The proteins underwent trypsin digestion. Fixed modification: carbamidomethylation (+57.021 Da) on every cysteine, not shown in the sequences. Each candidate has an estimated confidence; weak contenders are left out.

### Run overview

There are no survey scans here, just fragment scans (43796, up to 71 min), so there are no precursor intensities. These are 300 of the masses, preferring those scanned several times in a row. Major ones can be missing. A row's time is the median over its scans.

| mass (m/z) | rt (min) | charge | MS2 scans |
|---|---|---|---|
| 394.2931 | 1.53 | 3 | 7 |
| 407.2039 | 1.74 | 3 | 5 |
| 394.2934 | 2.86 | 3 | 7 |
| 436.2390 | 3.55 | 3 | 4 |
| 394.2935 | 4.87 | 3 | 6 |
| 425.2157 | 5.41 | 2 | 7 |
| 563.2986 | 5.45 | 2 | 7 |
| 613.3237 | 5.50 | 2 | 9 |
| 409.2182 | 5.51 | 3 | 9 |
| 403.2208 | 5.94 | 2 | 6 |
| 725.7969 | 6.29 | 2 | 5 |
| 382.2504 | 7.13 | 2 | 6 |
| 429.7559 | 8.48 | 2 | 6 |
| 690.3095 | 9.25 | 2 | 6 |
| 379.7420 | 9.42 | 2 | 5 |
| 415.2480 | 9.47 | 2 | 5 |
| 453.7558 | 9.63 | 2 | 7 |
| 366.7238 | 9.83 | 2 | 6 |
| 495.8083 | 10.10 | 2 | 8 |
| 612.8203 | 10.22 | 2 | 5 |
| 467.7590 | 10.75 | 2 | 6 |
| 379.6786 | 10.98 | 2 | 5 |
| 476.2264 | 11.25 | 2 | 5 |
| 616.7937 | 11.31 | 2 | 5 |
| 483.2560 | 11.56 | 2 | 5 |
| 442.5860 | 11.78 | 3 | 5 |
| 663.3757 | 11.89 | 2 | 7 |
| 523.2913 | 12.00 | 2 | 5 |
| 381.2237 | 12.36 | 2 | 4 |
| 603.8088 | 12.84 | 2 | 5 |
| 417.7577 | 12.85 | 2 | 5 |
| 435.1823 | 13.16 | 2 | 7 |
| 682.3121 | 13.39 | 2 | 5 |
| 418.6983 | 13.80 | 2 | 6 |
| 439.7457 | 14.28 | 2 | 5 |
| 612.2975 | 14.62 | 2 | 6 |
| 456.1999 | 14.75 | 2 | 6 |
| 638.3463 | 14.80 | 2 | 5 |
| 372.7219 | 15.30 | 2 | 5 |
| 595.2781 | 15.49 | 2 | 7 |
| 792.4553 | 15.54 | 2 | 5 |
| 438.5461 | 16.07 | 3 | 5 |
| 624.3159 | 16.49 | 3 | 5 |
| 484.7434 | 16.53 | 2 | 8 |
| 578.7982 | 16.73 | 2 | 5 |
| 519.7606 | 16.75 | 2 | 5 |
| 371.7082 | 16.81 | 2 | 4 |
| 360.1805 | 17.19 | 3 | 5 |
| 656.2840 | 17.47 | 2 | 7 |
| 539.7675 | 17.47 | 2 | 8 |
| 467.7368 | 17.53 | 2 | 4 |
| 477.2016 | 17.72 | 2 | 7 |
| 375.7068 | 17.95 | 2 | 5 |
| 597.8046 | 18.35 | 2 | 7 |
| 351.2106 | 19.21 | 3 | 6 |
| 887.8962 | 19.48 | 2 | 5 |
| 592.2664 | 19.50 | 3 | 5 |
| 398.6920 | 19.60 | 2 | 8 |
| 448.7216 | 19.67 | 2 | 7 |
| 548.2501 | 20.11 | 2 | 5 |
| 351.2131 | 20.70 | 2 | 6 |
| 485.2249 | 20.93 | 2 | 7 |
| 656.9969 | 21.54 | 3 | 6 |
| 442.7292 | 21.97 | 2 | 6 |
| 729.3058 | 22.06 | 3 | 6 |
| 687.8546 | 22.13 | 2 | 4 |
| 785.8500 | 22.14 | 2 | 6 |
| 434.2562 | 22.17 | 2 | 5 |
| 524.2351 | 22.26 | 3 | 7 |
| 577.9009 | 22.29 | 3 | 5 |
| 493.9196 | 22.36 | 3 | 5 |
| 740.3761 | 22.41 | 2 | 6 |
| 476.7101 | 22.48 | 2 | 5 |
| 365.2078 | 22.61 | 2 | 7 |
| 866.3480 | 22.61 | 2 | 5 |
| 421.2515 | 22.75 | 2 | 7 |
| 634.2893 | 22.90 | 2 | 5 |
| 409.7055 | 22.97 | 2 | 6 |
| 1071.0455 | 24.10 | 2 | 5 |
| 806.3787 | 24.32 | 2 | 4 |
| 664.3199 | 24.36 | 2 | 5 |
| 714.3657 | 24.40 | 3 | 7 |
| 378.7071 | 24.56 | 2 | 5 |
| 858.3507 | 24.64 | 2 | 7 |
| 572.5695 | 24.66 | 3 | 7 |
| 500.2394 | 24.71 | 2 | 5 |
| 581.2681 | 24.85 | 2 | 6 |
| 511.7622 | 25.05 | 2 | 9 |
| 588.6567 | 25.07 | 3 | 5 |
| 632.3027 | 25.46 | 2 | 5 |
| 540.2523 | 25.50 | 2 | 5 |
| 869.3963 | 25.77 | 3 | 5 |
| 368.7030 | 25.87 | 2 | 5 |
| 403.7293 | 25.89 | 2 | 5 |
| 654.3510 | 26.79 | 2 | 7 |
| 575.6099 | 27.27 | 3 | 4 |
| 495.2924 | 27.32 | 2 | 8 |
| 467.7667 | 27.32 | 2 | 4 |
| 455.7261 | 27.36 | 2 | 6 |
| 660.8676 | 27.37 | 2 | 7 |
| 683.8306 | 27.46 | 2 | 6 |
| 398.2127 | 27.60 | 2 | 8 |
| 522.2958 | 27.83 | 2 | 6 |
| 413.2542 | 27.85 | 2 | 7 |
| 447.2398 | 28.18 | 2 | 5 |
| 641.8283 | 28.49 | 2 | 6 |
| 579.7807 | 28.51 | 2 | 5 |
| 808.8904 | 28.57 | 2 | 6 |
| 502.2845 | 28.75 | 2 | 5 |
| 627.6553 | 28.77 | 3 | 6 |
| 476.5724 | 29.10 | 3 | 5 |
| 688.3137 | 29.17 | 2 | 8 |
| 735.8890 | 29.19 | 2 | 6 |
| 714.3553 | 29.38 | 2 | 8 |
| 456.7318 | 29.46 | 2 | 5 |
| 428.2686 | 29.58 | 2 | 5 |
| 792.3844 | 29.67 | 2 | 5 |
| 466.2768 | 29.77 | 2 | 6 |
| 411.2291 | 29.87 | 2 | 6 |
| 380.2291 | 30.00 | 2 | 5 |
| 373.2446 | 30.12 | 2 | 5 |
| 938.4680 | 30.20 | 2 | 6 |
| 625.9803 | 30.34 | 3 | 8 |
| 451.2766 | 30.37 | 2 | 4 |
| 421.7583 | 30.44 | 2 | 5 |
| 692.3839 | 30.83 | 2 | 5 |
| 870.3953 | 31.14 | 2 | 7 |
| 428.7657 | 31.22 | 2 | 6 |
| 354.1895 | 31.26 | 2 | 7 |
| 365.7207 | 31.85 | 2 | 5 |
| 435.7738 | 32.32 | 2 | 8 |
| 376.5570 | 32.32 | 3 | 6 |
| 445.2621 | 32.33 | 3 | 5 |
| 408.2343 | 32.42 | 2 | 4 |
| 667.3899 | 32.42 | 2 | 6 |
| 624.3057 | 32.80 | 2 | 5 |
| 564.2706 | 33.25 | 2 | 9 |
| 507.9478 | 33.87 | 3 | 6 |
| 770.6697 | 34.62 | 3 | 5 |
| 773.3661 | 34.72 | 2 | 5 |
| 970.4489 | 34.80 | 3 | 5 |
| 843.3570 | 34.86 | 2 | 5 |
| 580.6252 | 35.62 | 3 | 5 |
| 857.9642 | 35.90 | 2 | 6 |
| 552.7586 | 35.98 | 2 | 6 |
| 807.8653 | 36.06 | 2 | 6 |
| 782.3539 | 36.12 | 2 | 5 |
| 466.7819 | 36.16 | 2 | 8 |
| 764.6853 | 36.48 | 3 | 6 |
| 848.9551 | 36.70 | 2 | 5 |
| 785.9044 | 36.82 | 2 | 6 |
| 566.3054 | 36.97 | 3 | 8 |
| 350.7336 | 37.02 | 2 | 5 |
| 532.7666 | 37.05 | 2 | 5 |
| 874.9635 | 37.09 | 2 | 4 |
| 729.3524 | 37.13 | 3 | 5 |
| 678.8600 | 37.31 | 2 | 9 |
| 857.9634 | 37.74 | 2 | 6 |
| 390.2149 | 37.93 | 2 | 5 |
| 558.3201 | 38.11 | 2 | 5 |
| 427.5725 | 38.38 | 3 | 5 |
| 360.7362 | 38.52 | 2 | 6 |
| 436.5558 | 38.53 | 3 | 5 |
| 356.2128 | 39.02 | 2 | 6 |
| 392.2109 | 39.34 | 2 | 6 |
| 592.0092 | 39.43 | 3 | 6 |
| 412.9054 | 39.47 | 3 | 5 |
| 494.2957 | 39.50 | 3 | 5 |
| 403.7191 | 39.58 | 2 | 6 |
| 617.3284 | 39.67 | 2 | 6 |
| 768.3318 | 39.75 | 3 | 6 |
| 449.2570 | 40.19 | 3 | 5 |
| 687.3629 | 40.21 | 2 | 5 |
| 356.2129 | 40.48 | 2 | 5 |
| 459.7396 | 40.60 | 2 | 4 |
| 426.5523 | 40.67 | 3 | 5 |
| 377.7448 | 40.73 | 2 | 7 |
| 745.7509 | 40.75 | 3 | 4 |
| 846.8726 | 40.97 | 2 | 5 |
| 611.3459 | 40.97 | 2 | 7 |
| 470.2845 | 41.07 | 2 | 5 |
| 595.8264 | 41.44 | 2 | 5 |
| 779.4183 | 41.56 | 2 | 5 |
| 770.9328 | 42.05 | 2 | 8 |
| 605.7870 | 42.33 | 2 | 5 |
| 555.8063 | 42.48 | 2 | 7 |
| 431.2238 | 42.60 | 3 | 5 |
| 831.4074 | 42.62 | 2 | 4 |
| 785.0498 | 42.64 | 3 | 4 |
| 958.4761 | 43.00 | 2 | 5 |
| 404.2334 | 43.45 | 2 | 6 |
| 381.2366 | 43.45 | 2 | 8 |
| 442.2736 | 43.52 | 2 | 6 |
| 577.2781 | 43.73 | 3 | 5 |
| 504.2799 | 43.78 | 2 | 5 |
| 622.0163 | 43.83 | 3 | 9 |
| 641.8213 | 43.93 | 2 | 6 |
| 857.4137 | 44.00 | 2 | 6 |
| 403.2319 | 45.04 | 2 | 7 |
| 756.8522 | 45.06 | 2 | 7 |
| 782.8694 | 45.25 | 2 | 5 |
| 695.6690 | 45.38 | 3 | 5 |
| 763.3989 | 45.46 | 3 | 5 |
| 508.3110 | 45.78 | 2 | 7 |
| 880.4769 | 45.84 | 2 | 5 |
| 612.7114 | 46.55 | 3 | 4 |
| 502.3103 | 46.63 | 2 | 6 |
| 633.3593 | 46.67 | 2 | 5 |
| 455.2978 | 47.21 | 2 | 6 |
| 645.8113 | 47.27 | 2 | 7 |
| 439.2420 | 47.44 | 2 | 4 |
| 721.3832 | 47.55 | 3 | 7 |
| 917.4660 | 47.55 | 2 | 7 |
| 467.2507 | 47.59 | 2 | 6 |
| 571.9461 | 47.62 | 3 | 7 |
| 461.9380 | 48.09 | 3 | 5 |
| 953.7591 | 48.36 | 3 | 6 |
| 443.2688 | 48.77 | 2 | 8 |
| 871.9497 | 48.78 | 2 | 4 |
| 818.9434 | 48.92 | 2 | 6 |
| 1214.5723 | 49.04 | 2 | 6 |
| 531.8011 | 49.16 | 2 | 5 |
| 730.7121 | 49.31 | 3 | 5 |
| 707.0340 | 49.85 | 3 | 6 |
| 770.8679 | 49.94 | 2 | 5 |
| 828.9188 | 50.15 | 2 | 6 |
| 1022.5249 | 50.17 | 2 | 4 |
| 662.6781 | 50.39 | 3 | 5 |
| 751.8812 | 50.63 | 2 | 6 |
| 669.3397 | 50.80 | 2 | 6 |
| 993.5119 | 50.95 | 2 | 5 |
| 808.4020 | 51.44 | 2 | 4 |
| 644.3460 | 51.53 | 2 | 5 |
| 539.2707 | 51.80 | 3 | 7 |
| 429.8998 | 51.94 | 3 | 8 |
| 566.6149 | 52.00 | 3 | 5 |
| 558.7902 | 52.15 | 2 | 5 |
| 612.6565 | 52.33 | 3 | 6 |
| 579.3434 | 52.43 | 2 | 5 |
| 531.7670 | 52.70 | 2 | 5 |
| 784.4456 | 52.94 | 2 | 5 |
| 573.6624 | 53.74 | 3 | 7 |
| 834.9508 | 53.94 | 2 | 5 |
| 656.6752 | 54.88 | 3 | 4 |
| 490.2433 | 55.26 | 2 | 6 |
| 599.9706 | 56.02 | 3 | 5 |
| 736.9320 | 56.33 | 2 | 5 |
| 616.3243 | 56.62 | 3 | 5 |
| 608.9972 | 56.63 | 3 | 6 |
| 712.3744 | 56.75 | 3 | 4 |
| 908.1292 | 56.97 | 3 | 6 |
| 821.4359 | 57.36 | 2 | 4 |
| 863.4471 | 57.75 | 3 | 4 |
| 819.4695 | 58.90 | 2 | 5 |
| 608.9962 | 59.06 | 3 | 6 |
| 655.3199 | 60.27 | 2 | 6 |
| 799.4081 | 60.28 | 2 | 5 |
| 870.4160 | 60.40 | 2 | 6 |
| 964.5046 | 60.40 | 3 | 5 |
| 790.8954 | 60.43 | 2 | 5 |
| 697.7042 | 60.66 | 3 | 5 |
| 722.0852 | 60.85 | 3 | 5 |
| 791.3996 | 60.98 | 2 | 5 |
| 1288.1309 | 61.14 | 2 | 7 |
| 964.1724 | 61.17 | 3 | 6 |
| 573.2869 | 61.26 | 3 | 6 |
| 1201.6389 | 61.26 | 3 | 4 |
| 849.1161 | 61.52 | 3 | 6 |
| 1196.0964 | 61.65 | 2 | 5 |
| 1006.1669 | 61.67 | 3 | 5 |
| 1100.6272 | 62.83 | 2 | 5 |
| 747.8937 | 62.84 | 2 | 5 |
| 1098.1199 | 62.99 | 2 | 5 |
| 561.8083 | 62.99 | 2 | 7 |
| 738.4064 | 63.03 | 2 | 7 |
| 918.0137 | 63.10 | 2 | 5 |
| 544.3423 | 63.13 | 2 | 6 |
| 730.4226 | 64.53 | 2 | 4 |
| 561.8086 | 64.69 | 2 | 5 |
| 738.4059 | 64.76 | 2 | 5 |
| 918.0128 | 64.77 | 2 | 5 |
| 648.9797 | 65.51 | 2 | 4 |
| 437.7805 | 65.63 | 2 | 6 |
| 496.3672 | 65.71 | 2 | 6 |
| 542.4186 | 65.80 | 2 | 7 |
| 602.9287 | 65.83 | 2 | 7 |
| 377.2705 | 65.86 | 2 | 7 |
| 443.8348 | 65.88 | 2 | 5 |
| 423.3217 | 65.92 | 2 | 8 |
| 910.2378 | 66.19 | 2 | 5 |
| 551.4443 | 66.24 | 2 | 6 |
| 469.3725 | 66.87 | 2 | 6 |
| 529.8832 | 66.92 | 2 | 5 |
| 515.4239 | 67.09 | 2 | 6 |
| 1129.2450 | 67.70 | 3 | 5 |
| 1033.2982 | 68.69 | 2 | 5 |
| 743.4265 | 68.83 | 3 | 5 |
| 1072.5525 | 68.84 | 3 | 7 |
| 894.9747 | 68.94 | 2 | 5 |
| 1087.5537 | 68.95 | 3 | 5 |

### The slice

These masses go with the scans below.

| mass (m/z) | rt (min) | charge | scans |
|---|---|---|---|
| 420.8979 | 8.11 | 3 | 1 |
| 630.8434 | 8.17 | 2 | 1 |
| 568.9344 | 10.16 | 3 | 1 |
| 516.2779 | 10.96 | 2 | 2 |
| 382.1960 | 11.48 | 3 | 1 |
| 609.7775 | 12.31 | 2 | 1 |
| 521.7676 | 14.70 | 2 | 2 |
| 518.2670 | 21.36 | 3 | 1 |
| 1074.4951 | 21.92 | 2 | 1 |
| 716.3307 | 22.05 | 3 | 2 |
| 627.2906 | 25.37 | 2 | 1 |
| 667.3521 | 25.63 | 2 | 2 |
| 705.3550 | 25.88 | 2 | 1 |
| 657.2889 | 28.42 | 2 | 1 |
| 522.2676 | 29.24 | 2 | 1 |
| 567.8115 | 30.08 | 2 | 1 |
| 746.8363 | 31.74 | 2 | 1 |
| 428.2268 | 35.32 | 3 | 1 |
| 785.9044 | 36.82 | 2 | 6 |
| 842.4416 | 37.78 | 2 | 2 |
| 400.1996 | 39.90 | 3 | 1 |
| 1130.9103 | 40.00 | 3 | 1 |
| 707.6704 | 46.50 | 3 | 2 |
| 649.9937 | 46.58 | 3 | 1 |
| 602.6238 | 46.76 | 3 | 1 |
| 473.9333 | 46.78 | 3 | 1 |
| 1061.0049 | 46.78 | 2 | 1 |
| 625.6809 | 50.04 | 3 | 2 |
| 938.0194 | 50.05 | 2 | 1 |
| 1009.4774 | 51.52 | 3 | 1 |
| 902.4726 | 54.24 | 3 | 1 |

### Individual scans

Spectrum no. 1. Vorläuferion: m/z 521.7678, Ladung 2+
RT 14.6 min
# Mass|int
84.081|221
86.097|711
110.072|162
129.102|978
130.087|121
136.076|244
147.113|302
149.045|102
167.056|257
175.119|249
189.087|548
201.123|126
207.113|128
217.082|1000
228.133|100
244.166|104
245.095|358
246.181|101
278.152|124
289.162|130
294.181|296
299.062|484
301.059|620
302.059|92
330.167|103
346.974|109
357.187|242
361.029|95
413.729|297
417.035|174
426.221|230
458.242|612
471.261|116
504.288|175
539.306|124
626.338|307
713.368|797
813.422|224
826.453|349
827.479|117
Suggested sequence: SEISSLHNR, 99%
Fragment matches: 86.10: imm. L/I | 110.07: imm. H | 175.12: y1 | 189.09: a2 | 201.12: int IS | 217.08: b2 | 289.16: y2 | 330.17: b3 | 357.19: y6(2+) | 413.73: y7(2+) | 426.22: y3 | 539.31: y4 | 626.34: y5 | 713.37: y6 | 826.45: y7

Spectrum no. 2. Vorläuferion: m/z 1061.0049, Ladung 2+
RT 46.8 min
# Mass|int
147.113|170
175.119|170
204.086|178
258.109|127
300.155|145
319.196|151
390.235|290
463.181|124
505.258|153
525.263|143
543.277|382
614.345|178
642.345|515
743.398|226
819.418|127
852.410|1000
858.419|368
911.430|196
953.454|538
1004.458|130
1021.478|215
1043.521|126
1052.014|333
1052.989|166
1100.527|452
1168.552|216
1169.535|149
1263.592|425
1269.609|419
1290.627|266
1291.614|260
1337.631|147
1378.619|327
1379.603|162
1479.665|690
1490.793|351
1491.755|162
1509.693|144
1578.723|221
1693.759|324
Suggested sequence: LGEKDVTDYFTPSYDATAK, 99%
Fragment matches: 147.11: y1 | 300.16: b3 | 319.20: y3 | 390.24: y4 | 463.18: int PSYD | 505.26: y5 | 525.26: b5-18 | 543.28: b5 | 642.35: b6 | 743.40: b7 | 852.41: y8 | 858.42: b8 | 911.43: y16(2+) | 953.45: y9 | 1004.46: y18(2+) | 1021.48: b9 | 1100.53: y10 | 1168.55: b10 | 1263.59: y11 | 1269.61: b11 | 1378.62: y12 | 1479.67: y13 | 1578.72: y14 | 1693.76: y15

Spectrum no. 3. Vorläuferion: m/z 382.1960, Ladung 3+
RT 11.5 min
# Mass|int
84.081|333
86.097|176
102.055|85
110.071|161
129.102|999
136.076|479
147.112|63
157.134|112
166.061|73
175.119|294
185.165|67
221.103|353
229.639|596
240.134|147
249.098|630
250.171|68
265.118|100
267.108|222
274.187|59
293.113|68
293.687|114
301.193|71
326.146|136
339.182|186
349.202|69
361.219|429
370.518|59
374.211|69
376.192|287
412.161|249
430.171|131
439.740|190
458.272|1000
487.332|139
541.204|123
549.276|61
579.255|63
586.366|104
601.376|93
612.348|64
Suggested sequence: EHYEKPSVR, 99%
Fragment matches: 84.08: imm. K-17 | 102.06: a1 | 110.07: imm. H | 136.08: imm. Y | 175.12: y1 | 229.64: y4(2+) | 249.10: b2-18 | 265.12: int YE-28 | 267.11: b2 | 274.19: y2 | 293.11: int YE | 293.69: y5(2+) | 339.18: y8(3+) | 349.20: y6-18(2+) | 361.22: y3 | 376.19: p-18(3+) | 412.16: b3-18 | 430.17: b3 | 439.74: y7(2+) | 458.27: y4 | 541.20: b4-18 | 586.37: y5

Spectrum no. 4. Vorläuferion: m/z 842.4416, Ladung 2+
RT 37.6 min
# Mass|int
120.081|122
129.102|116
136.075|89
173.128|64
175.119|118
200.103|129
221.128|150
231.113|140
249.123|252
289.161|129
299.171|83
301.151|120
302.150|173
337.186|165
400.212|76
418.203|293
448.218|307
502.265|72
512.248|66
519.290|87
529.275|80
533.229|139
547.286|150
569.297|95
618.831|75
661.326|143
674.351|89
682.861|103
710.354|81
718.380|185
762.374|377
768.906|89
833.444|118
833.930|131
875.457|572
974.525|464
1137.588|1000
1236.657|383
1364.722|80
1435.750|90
Suggested sequence: FTAQVYVLTKDEGGR, 99%
Fragment matches: 120.08: imm. F | 136.08: imm. Y | 175.12: y1 | 200.10: int AQ | 221.13: a2 | 231.11: b2-18 | 249.12: b2 | 289.16: y3 | 299.17: int AQV | 301.15: int TAQ | 302.15: b3-18 | 418.20: y4 | 448.22: b4 | 519.29: a5 | 529.28: b5-18 | 533.23: y5 | 547.29: b5 | 569.30: y10(2+) | 618.83: y11(2+) | 661.33: y6 | 674.35: y12-17(2+) | 682.86: y12(2+) | 710.35: b6 | 718.38: y13(2+) | 762.37: y7 | 768.91: y14(2+) | 833.93: p-17(2+) | 875.46: y8 | 974.53: y9 | 1137.59: y10 | 1236.66: y11 | 1364.72: y12 | 1435.75: y13

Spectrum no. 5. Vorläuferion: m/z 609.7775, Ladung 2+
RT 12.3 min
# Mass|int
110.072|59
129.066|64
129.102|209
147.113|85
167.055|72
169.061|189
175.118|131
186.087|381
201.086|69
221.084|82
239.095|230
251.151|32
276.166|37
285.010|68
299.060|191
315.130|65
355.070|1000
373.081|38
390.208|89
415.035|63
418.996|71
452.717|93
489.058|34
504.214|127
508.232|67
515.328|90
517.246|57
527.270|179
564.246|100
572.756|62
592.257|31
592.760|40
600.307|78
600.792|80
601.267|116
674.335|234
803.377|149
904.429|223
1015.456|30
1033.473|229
Suggested sequence: GQETEFHNTR, 99%
Fragment matches: 110.07: imm. H | 169.06: b2-17 | 175.12: y1 | 186.09: b2 | 276.17: y2 | 315.13: b3 | 390.21: y3 | 452.72: y7(2+) | 508.23: y8-18(2+) | 517.25: y8(2+) | 527.27: y4 | 572.76: y9-17(2+) | 601.27: p-17(2+) | 674.34: y5 | 803.38: y6 | 904.43: y7 | 1015.46: y8-18 | 1033.47: y8

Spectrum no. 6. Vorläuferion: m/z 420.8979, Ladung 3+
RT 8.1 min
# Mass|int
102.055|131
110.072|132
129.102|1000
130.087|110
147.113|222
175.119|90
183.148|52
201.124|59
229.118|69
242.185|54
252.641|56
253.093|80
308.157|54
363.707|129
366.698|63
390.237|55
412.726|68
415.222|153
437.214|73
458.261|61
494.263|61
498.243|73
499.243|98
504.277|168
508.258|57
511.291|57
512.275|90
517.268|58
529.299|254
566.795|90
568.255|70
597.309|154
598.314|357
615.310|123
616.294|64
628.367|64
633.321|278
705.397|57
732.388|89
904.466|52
Suggested sequence: KVETAVENKDK, 99%
Fragment matches: 102.06: imm. E | 129.10: y1-18 | 130.09: y1-17 | 147.11: y1 | 201.12: int VE-28 | 229.12: int VE | 252.64: y4(2+) | 308.16: y5-18(2+) | 366.70: y6(2+) | 390.24: y3 | 415.22: p-17(3+) | 458.26: b4 | 504.28: y4 | 508.26: y9-18(2+) | 511.29: b5-18 | 512.28: b5-17 | 529.30: b5 | 566.80: y10(2+) | 615.31: y5-18 | 616.29: y5-17 | 628.37: b6 | 633.32: y5 | 732.39: y6 | 904.47: y8

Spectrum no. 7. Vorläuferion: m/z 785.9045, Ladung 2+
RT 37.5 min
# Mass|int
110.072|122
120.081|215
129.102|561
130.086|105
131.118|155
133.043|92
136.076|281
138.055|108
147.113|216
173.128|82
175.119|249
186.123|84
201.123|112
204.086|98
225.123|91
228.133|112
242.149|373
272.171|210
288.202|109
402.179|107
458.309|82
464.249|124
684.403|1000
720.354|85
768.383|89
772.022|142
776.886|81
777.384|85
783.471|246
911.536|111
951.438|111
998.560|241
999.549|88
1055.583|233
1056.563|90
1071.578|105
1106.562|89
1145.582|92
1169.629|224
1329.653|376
Suggested sequence: none found

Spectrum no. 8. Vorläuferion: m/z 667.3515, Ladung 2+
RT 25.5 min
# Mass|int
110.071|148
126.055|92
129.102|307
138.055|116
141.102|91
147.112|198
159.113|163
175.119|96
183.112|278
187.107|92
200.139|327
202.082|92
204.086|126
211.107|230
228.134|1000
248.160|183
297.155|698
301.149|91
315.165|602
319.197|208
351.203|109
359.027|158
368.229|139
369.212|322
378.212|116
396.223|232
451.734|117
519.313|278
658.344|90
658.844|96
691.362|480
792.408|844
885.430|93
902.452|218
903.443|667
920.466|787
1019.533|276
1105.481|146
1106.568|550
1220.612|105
Suggested sequence: LNSVQTGDSLATK, 99%
Fragment matches: 129.10: y1-18 | 147.11: y1 | 159.11: int SV-28 | 187.11: int SV | 200.14: a2 | 202.08: int NS | 211.11: b2-17 | 228.13: b2 | 248.16: y2 | 297.16: b3-18 | 301.15: int NSV | 315.17: b3 | 319.20: y3 | 396.22: b4-18 | 451.73: y9-18(2+) | 519.31: y5 | 658.34: p-18(2+) | 658.84: p-18(2+) M+1 | 691.36: y7 | 792.41: y8 | 902.45: y9-18 | 903.44: y9-17 | 920.47: y9 | 1019.53: y10 | 1106.57: y11 | 1220.61: y12

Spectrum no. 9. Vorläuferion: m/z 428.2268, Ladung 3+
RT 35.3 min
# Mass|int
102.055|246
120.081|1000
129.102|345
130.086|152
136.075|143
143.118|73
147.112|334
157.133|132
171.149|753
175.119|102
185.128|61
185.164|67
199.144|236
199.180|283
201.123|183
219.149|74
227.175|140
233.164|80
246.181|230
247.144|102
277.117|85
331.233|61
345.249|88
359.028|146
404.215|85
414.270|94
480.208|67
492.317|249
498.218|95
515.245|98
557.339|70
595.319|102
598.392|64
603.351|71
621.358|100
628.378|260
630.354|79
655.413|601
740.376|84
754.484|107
Suggested sequence: KEEQFEFVVK, 99%
Fragment matches: 102.06: imm. E | 120.08: imm. F | 129.10: y1-18 | 130.09: y1-17 | 147.11: y1 | 246.18: y2 | 345.25: y3 | 492.32: y4 | 498.22: b4-17 | 515.25: b4 | 603.35: y5-18 | 621.36: y5

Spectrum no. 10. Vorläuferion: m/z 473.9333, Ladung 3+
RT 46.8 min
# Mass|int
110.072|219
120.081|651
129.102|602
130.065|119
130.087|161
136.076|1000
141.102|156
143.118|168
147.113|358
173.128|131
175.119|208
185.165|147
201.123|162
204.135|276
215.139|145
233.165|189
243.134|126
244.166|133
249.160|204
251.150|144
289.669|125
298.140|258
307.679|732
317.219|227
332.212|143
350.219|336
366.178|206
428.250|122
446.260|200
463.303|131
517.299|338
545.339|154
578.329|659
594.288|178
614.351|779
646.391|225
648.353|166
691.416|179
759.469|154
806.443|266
Suggested sequence: VIHIDIDPAEIGK, 99%
Fragment matches: 110.07: imm. H | 129.10: y1-18 | 130.09: y1-17 | 147.11: y1 | 185.17: a2 | 204.14: y2 | 215.14: int EI-28 | 243.13: int EI | 251.15: int IH | 289.67: b5(2+) | 298.14: int PAE | 307.68: y6(2+) | 317.22: y3 | 332.21: b3-18 | 350.22: b3 | 366.18: int HID | 428.25: y4-18 | 446.26: y4 | 463.30: b4 | 517.30: y5 | 578.33: b5 | 614.35: y6 | 691.42: b6 | 806.44: b7

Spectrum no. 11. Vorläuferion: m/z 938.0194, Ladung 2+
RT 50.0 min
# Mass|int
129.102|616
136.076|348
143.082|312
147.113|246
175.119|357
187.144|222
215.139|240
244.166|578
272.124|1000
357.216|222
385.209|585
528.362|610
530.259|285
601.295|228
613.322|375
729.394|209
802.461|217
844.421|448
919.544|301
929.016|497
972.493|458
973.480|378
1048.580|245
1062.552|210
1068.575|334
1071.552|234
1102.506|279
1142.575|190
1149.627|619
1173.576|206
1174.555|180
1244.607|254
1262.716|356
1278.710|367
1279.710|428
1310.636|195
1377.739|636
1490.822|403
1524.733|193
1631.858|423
Suggested sequence: AAEILDLTEYLDRKPK, 99%
Fragment matches: 129.10: y1-18 | 136.08: imm. Y | 143.08: b2 | 147.11: y1 | 187.14: int LT-28 | 215.14: int LT | 244.17: y2 | 272.12: b3 | 357.22: a4 | 385.21: b4 | 528.36: y4 | 613.32: b6 | 802.46: y13(2+) | 919.54: y7 | 929.02: p-18(2+) | 1048.58: y8 | 1149.63: y9 | 1262.72: y10 | 1377.74: y11 | 1490.82: y12 | 1631.86: b14

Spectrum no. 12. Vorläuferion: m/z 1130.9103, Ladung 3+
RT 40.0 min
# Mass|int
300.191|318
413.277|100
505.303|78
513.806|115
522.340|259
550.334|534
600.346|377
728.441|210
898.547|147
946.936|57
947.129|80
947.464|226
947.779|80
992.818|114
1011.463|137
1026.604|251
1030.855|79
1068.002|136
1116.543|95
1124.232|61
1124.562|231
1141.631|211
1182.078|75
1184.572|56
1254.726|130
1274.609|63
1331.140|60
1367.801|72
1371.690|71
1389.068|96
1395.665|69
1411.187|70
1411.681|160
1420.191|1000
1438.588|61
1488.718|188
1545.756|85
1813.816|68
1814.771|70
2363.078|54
Suggested sequence: SLVIHPATTTHSQCTEEELLDQGIKPNTIR as its M+2 isotope, 90%
Fragment matches: 300.19: b3 | 413.28: b4 | 505.30: y9-17(2+) | 513.81: y9(2+) | 522.34: a5 | 550.33: b5 | 600.35: y5 | 728.44: y6 | 898.55: y8 | 946.94: b17(2+) | 1011.46: b18(2+) | 1026.60: y9 | 1068.00: b19(2+) | 1124.23: p-18(3+) | 1124.56: b20(2+) | 1141.63: y10 | 1182.08: b21(2+) | 1184.57: y20(2+) | 1254.73: y11 | 1274.61: b23(2+) | 1331.14: b24(2+) | 1367.80: y12 | 1371.69: y24(2+) | 1411.19: y25-18(2+) | 1411.68: y25-17(2+) | 1420.19: y25(2+) | 1488.72: y26(2+) | 2363.08: b21

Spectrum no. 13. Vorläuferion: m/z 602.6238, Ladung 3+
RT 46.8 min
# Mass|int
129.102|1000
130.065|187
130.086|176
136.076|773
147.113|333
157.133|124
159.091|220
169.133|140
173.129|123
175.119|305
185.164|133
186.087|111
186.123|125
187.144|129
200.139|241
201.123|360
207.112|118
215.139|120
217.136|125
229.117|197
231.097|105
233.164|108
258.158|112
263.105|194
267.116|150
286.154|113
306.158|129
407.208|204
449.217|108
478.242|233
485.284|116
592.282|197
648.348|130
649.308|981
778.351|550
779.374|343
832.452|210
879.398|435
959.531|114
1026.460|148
Suggested sequence: AKWVYMFTEGNATMR as its M+1 isotope, 99%
Fragment matches: 136.08: imm. Y | 159.09: imm. W | 175.12: y1 | 186.09: int NA | 200.14: b2 | 231.10: int TE | 258.16: int WV-28 | 286.15: int WV | 306.16: y2 | 407.21: y3 | 449.22: int WVY | 478.24: y4 | 485.28: b4 | 592.28: y5 | 648.35: b5 | 649.31: y6 | 778.35: y7 | 879.40: y8 | 1026.46: y9

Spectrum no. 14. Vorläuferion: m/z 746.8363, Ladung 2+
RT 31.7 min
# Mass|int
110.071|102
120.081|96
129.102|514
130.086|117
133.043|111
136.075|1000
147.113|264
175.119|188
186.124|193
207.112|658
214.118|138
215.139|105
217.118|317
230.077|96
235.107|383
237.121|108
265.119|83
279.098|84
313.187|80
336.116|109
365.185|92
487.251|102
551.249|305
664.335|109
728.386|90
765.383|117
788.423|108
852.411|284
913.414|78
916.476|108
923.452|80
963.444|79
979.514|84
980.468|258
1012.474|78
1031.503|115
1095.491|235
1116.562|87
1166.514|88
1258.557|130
Suggested sequence: AYYDGASTIGEM(ox)AK, 99%
Fragment matches: 129.10: y1-18 | 130.09: y1-17 | 136.08: imm. Y | 147.11: y1 | 207.11: a2 | 215.14: int TI | 235.11: b2 | 279.10: int YD | 336.12: int YDG | 365.19: y3 | 487.25: y5-64 | 551.25: y5 | 664.34: y6 | 765.38: y7 | 852.41: y8 | 916.48: y10-64 | 923.45: y9 | 963.44: y10-17 | 980.47: y10 | 1031.50: y11-64 | 1095.49: y11 | 1258.56: y12

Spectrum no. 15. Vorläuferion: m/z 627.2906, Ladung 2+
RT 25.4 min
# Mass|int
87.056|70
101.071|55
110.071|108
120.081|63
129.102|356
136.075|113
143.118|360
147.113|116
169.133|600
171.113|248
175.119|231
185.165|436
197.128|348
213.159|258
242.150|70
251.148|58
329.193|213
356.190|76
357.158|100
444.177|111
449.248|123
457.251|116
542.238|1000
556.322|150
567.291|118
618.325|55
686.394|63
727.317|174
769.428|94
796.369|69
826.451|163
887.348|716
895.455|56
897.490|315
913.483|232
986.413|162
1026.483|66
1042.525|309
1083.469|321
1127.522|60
Suggested sequence: AVPVCCGTAYR, 99%
Fragment matches: 136.08: imm. Y | 143.12: a2 | 169.13: int VP-28 | 171.11: b2 | 175.12: y1 | 197.13: int VP | 357.16: int PVC | 444.18: y7(2+) | 542.24: y9(2+) | 567.29: y5 | 727.32: y6 | 887.35: y7 | 986.41: y8 | 1083.47: y9

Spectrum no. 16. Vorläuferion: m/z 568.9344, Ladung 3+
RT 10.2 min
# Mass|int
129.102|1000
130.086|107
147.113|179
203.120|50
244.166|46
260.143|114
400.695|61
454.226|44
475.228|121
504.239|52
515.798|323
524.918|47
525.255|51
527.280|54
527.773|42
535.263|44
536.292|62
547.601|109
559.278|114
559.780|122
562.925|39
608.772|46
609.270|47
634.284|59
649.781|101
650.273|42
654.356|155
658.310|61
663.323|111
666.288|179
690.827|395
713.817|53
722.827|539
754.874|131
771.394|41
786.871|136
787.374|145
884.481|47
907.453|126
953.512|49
Suggested sequence: MKIDNM(ox)REEHQEK as its M+1 isotope, 85%
Fragment matches: 129.10: y1-18 | 130.09: y1-17 | 147.11: y1 | 260.14: b2 | 524.92: y12(3+) | 525.26: y12(3+) M+1 | 562.93: p-17(3+) | 608.77: y9(2+) | 609.27: y9(2+) M+1 | 634.28: y10-64(2+) | 666.29: y10(2+) | 690.83: y11-64(2+) | 713.82: y11-18(2+) | 722.83: y11(2+) | 754.87: y12-64(2+) | 786.87: y12(2+) | 787.37: y12(2+) M+1

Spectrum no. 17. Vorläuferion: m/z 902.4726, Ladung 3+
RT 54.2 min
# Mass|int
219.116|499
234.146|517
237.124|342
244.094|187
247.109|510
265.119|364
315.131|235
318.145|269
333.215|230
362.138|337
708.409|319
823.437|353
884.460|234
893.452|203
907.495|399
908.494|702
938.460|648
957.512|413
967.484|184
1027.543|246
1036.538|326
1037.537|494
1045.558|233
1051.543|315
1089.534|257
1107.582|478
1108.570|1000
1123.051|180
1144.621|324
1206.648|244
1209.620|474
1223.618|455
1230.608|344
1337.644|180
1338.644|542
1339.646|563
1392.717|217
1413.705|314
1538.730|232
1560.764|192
Suggested sequence: KILSTNTEGTVFGFTGLDDGTYVLR as its M+1 isotope, 90%
Fragment matches: 708.41: y6 | 823.44: y7 | 938.46: y8 | 1027.54: b10-18 | 1045.56: b10 | 1051.54: y9 | 1108.57: y10 | 1123.05: y21-18(2+) | 1144.62: b11 | 1209.62: y11 | 1339.65: y12-17 | 1413.71: y13 | 1560.76: y14

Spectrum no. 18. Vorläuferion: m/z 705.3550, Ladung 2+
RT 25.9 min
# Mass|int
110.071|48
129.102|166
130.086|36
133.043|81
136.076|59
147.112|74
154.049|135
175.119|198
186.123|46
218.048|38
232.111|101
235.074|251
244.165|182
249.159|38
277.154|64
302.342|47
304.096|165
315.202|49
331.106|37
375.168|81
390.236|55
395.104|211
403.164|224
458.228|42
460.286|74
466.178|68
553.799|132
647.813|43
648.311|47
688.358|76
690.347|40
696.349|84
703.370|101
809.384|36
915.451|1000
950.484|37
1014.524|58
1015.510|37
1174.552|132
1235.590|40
Suggested sequence: STDRYVSPLSER, 90%
Fragment matches: 136.08: imm. Y | 175.12: y1 | 553.80: y9(2+) | 688.36: y6 | 696.35: p-18(2+) | 809.38: b7 | 950.48: y8 | 1235.59: b11

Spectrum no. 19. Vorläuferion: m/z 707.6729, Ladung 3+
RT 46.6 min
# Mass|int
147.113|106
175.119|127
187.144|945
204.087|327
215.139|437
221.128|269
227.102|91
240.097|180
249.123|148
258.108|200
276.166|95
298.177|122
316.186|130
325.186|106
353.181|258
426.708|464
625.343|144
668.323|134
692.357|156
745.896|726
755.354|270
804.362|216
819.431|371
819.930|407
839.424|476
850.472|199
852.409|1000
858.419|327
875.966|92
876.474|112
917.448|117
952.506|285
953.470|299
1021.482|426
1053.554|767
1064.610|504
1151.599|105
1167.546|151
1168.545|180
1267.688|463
Same neutral mass as scan 2, in a different charge state and at about the same time. Recurring here: that scan's b8, b9, b10, y1 and y8.
Suggested sequence: LGEKDVTDYFTPSYDATAK, 90%
Fragment matches: 147.11: y1 | 426.71: y8(2+) | 668.32: y6 | 755.35: y7 | 852.41: y8 | 858.42: b8 | 1021.48: b9 | 1168.55: b10

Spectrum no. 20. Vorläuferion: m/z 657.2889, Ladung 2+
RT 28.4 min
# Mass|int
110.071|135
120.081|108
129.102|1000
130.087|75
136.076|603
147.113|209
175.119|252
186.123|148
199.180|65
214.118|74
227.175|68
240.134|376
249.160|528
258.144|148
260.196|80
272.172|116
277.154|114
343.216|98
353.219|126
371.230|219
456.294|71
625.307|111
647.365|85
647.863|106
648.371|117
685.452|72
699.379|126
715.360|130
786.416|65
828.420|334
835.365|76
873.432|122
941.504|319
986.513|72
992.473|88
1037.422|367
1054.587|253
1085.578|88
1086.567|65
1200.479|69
Suggested sequence: LYSDDDSLEEK, 90%
Fragment matches: 129.10: y1-18 | 130.09: y1-17 | 136.08: imm. Y | 147.11: y1 | 249.16: a2 | 258.14: y2-18 | 277.15: b2 | 835.37: y7 | 1037.42: y9 | 1200.48: y10
Looks chimeric with: EKLIENEIAPR/2 at m/z 656.37, with 175.12: y1 | 272.17: y2 | 371.23: b3 | 456.29: y4 | 699.38: y6 | 828.42: y7 | 941.50: y8 | 1054.59: y9

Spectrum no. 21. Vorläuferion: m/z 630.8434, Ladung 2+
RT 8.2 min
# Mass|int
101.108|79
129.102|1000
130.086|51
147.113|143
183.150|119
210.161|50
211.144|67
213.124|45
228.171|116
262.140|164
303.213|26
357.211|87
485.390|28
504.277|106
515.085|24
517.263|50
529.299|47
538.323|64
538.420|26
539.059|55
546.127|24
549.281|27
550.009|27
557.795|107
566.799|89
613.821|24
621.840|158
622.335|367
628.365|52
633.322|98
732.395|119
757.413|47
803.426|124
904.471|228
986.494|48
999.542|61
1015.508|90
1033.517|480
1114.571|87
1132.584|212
Same neutral mass as scan 6, in a different charge state and at about the same time. The peaks in common include scan 6's b5, b6, y1, y4, y5, y6, y8 and y10(2+).
Suggested sequence: KVETAVENKDK, 99%
Fragment matches: 101.11: a1 | 129.10: y1-18 | 130.09: y1-17 | 147.11: y1 | 210.16: b2-18 | 211.14: b2-17 | 228.17: b2 | 262.14: y2 | 357.21: b3 | 504.28: y4 | 517.26: y9(2+) | 529.30: b5 | 549.28: b10-17(2+) | 557.80: b10(2+) | 566.80: y10(2+) | 621.84: p-18(2+) | 622.34: p-17(2+) | 628.37: b6 | 633.32: y5 | 732.40: y6 | 757.41: b7 | 803.43: y7 | 904.47: y8 | 999.54: b9 | 1015.51: y9-18 | 1033.52: y9 | 1114.57: b10 | 1132.58: y10

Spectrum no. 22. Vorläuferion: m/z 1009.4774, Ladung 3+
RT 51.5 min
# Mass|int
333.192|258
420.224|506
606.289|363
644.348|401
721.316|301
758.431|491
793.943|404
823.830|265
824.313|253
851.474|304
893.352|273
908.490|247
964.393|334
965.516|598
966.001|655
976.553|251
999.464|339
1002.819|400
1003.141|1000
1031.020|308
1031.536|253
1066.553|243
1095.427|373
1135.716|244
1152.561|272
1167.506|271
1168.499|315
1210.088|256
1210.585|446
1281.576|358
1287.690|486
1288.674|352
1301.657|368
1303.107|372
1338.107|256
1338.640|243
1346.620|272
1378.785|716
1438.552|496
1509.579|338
Suggested sequence: NVILRPLMVVAGDHANNDMAGDDADSWK as its M+2 isotope, 90%
Fragment matches: 333.19: y2 | 420.22: y3 | 606.29: y5 | 721.32: y6 | 758.43: b14(2+) | 793.94: b15(2+) | 823.83: y15(2+) | 893.35: y8 | 964.39: y9 | 965.52: b18(2+) | 1002.82: p-18(3+) | 1003.14: p-17(3+) | 1031.02: b19(2+) | 1066.55: b20(2+) | 1095.43: y10 | 1135.72: b10 | 1152.56: b22(2+) | 1210.09: b23(2+) | 1210.59: b23(2+) M+1 | 1303.11: b25(2+) | 1338.11: b26-17(2+) | 1346.62: b26(2+) | 1378.79: b13 | 1438.55: y13 | 1509.58: y14

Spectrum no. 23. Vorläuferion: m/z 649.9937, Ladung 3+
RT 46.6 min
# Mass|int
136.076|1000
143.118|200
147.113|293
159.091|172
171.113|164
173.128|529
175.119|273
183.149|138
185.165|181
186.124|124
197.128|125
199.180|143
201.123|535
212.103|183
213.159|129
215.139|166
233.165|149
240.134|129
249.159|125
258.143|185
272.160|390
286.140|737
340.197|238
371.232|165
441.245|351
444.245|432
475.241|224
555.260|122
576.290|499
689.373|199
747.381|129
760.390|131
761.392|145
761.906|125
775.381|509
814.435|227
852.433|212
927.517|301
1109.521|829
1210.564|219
Suggested sequence: GDILPNKTPCYITGWGR, 99%
Fragment matches: 136.08: imm. Y | 159.09: imm. W | 175.12: y1 | 197.13: int IT-18 | 212.10: int PN | 215.14: int IT | 258.14: a3 | 272.16: int ITG | 286.14: b3 | 340.20: int PNK | 441.25: int PNKT | 475.24: y4 | 555.26: y9(2+) | 576.29: y5 | 689.37: y6 | 775.38: y13(2+) | 852.43: y7 | 1109.52: y9 | 1210.56: y10

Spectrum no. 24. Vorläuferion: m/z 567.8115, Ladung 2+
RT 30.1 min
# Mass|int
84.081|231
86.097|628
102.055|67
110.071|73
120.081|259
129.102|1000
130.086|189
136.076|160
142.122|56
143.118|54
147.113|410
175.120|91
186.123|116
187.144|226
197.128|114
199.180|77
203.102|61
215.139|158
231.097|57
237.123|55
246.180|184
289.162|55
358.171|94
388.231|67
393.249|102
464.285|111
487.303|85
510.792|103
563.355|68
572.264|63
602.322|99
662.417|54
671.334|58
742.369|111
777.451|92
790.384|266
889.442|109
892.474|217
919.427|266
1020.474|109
Suggested sequence: ELGTGQFGVVK, 65%
Fragment matches: 84.08: imm. K-17 | 86.10: imm. L/I | 102.06: a1 | 120.08: imm. F | 129.10: y1-18 | 130.09: y1-17 | 147.11: y1 | 215.14: a2 | 246.18: y2 | 790.38: b8 | 889.44: b9 | 892.47: y9

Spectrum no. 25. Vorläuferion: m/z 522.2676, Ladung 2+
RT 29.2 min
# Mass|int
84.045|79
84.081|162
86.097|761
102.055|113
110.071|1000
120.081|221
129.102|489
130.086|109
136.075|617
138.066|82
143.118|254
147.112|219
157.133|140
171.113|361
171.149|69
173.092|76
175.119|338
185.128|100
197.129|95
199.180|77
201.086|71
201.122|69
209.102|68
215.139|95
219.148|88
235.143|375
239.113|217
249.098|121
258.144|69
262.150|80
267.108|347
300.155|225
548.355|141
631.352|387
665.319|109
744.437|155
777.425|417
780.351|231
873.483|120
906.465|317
Suggested sequence: HEGGDFILR, 99%
Fragment matches: 84.05: imm. E-18 | 86.10: imm. L/I | 102.06: imm. E | 110.07: imm. H | 120.08: imm. F | 175.12: y1 | 239.11: a2 | 249.10: b2-18 | 267.11: b2 | 548.36: y4 | 777.43: y7 | 906.47: y8

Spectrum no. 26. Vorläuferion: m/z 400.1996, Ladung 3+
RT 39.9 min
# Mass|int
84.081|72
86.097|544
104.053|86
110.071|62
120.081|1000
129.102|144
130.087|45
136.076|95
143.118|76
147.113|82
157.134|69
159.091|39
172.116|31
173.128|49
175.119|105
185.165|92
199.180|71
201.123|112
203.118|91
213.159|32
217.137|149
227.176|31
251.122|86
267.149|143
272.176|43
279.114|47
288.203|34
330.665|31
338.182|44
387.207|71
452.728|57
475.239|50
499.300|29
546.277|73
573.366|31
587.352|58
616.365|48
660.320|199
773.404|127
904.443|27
Suggested sequence: FFMLNAHYR, 99%
Fragment matches: 86.10: imm. L/I | 104.05: imm. M | 110.07: imm. H | 120.08: imm. F | 136.08: imm. Y | 175.12: y1 | 251.12: int FM-28 | 267.15: a2 | 279.11: int FM | 330.67: y5(2+) | 338.18: y2 | 387.21: y6(2+) | 452.73: y7(2+) | 475.24: y3 | 546.28: y4 | 660.32: y5 | 773.40: y6 | 904.44: y7

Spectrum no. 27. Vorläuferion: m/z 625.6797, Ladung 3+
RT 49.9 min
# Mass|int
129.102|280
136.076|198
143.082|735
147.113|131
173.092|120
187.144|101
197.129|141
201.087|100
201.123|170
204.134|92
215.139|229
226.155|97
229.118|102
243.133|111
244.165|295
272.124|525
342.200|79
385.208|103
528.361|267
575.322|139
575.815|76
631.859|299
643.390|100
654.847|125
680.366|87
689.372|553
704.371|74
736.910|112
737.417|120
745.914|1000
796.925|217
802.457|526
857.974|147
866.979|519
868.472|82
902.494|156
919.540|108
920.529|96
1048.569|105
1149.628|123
The same neutral mass as scan 11, at another charge and at about the same time. The peaks in common include scan 11's b4, y1, y2, y4, y7, y8, y9 and y13(2+).
Suggested sequence: AAEILDLTEYLDRKPK, 99%
Fragment matches: 129.10: y1-18 | 136.08: imm. Y | 143.08: b2 | 147.11: y1 | 173.09: int AE-28 | 187.14: int LT-28 | 197.13: int LT-18 | 201.09: int AE | 201.12: int LD-28 | 215.14: int LT | 226.16: y2-18 | 229.12: int LD | 243.13: int EI | 244.17: y2 | 272.12: b3 | 342.20: int ILD | 385.21: b4 | 528.36: y4 | 575.32: y9(2+) | 631.86: y10(2+) | 643.39: y5 | 680.37: y11-18(2+) | 689.37: y11(2+) | 736.91: y12-18(2+) | 737.42: y12-18(2+) M+1 | 745.91: y12(2+) | 802.46: y13(2+) | 857.97: y14-18(2+) | 866.98: y14(2+) | 902.49: y15(2+) | 919.54: y7 | 1048.57: y8 | 1149.63: y9

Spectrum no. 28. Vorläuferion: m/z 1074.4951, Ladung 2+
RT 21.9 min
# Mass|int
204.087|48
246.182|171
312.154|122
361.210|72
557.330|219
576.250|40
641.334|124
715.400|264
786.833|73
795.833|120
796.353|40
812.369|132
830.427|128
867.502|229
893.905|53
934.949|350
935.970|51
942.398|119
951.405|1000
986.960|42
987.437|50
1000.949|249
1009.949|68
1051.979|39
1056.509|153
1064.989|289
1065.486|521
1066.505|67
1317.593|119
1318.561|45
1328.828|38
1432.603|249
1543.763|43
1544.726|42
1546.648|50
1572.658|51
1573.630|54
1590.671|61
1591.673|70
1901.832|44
Suggested sequence: YDSTHGTFRHDDGTPVDVK as its M+1 isotope, 99%
Fragment matches: 246.18: y2 | 312.15: int PVD | 361.21: y3 | 557.33: y5 | 715.40: y7 | 786.83: b14-18(2+) | 795.83: b14(2+) | 830.43: y8 | 893.91: b16(2+) | 934.95: y17(2+) | 942.40: b17-18(2+) | 951.41: b17(2+) | 1000.95: b18(2+) | 1064.99: p-18(2+) | 1065.49: b9 | 1432.60: b12 | 1543.76: y14 | 1572.66: b14-18 | 1573.63: b14-17 | 1590.67: b14 | 1591.67: b14 M+1 | 1901.83: b17

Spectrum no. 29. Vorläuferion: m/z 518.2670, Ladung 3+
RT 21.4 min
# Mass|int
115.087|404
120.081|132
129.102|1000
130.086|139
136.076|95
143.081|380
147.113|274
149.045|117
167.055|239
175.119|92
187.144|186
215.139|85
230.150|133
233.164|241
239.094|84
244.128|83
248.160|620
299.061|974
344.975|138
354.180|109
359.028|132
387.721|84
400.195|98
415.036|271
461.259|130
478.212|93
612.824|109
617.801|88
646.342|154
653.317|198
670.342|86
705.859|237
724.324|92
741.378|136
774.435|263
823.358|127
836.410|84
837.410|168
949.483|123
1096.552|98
Suggested sequence: AAADKFLETKDDTK, 99%
Fragment matches: 115.09: a2 | 120.08: imm. F | 129.10: y1-18 | 130.09: y1-17 | 143.08: b2 | 147.11: y1 | 230.15: y2-18 | 244.13: int DK | 248.16: y2 | 354.18: y6(2+) | 478.21: y4 | 612.82: y10(2+) | 653.32: b12(2+) | 670.34: y11(2+) | 705.86: y12(2+) | 741.38: y13(2+) | 949.48: y8 | 1096.55: y9

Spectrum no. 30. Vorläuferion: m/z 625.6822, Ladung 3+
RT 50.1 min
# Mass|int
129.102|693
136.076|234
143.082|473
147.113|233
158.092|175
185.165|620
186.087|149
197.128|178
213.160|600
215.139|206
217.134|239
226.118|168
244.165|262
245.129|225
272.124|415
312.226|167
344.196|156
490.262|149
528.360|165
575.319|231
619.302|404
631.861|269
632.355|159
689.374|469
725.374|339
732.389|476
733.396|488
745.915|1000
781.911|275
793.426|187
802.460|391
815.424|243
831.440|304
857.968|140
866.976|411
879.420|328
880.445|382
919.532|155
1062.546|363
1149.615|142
Same neutral mass as scan 11, in a different charge state and at about the same time. Shared peaks include scan 11's b2, b3, y1, y2, y4, y7, y9 and y13(2+).
Suggested sequence: AAEILDLTEYLDRKPK, 99%
Fragment matches: 129.10: y1-18 | 136.08: imm. Y | 143.08: b2 | 147.11: y1 | 244.17: y2 | 272.12: b3 | 528.36: y4 | 575.32: y9(2+) | 631.86: y10(2+) | 689.37: y11(2+) | 745.92: y12(2+) | 802.46: y13(2+) | 857.97: y14-18(2+) | 866.98: y14(2+) | 919.53: y7 | 1149.62: y9
Looks chimeric with: FNKPFVFLM(ox)IEQNTK/3 at m/z 624.66, with 490.26: y4 | 619.30: y5 | 732.39: y6 | 879.42: y7

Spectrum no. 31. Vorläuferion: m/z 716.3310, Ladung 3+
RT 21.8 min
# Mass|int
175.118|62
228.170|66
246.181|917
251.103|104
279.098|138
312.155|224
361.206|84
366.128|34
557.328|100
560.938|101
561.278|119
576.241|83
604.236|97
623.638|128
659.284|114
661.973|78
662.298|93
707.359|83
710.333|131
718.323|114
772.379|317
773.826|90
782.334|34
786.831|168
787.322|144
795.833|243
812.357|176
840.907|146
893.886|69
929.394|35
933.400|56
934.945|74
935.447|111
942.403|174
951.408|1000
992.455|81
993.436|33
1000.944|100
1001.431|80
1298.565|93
Suggested sequence: YDSTHGTFRHDDGTPVDVK, 99%
Fragment matches: 228.17: y2-18 | 246.18: y2 | 251.10: a2 | 279.10: b2 | 312.16: int PVD | 361.21: y3 | 366.13: b3 | 557.33: y5 | 576.24: a5 | 604.24: b5 | 623.64: y17(3+) | 659.28: b11(2+) | 661.97: y18(3+) | 710.33: p-18(3+) | 772.38: y14(2+) | 786.83: b14-18(2+) | 787.32: b14-17(2+) | 795.83: b14(2+) | 840.91: y15(2+) | 893.89: b16(2+) | 934.95: y17(2+) | 935.45: y17(2+) M+1 | 942.40: b17-18(2+) | 951.41: b17(2+) | 992.46: y18(2+) | 1000.94: b18(2+)

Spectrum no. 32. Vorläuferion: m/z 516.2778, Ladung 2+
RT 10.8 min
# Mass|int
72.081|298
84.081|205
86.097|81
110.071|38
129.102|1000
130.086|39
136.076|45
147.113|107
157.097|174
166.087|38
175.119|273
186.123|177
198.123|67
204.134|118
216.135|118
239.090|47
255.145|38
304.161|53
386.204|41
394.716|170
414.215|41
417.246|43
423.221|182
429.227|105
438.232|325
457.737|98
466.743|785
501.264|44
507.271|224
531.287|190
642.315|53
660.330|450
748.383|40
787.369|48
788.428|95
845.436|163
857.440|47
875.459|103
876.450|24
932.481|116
Suggested sequence: VGSKENLER, 99%
Fragment matches: 72.08: imm. V | 84.08: imm. K-17 | 86.10: imm. L/I | 129.10: a2 | 157.10: b2 | 175.12: y1 | 216.14: a3 | 304.16: y2 | 386.20: y6-17(2+) | 394.72: y6(2+) | 417.25: y3 | 429.23: b8(2+) | 438.23: y7(2+) | 457.74: y8-18(2+) | 466.74: y8(2+) | 501.26: b5 | 507.27: p-18(2+) | 531.29: y4 | 642.32: y5-18 | 660.33: y5 | 788.43: y6 | 857.44: b8 | 875.46: y7 | 932.48: y8

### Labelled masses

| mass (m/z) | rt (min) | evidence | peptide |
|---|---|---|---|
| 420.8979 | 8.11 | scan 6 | KVETAVENKDK |
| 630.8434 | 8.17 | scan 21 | KVETAVENKDK |
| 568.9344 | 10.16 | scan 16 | MKIDNM(ox)REEHQEK as its M+1 isotope |
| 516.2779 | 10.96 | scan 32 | VGSKENLER |
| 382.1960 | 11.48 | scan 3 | EHYEKPSVR |
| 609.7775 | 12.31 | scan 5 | GQETEFHNTR |
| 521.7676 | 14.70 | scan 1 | SEISSLHNR |
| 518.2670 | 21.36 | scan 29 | AAADKFLETKDDTK |
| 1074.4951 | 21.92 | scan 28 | YDSTHGTFRHDDGTPVDVK as its M+1 isotope |
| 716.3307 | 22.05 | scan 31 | YDSTHGTFRHDDGTPVDVK |
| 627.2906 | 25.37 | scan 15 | AVPVCCGTAYR |
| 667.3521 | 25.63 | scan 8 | LNSVQTGDSLATK |
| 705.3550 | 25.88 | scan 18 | STDRYVSPLSER |
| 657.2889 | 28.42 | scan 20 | LYSDDDSLEEK |
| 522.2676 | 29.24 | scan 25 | HEGGDFILR |
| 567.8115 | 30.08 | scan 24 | ELGTGQFGVVK (uncertain) |
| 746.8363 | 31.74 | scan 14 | AYYDGASTIGEM(ox)AK |
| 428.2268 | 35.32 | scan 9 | KEEQFEFVVK |
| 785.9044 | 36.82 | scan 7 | unlabelled |
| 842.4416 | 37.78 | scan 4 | FTAQVYVLTKDEGGR |
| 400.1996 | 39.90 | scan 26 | FFMLNAHYR |
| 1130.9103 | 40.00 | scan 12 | SLVIHPATTTHSQCTEEELLDQGIKPNTIR as its M+2 isotope |
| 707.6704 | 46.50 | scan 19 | LGEKDVTDYFTPSYDATAK |
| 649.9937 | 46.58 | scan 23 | GDILPNKTPCYITGWGR |
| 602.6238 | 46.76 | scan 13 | AKWVYMFTEGNATMR as its M+1 isotope |
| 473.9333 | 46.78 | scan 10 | VIHIDIDPAEIGK |
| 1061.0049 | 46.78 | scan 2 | LGEKDVTDYFTPSYDATAK |
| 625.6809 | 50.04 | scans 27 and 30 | AAEILDLTEYLDRKPK |
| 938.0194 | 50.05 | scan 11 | AAEILDLTEYLDRKPK |
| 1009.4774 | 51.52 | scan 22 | NVILRPLMVVAGDHANNDMAGDDADSWK as its M+2 isotope |
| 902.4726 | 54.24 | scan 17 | KILSTNTEGTVFGFTGLDDGTYVLR as its M+1 isotope |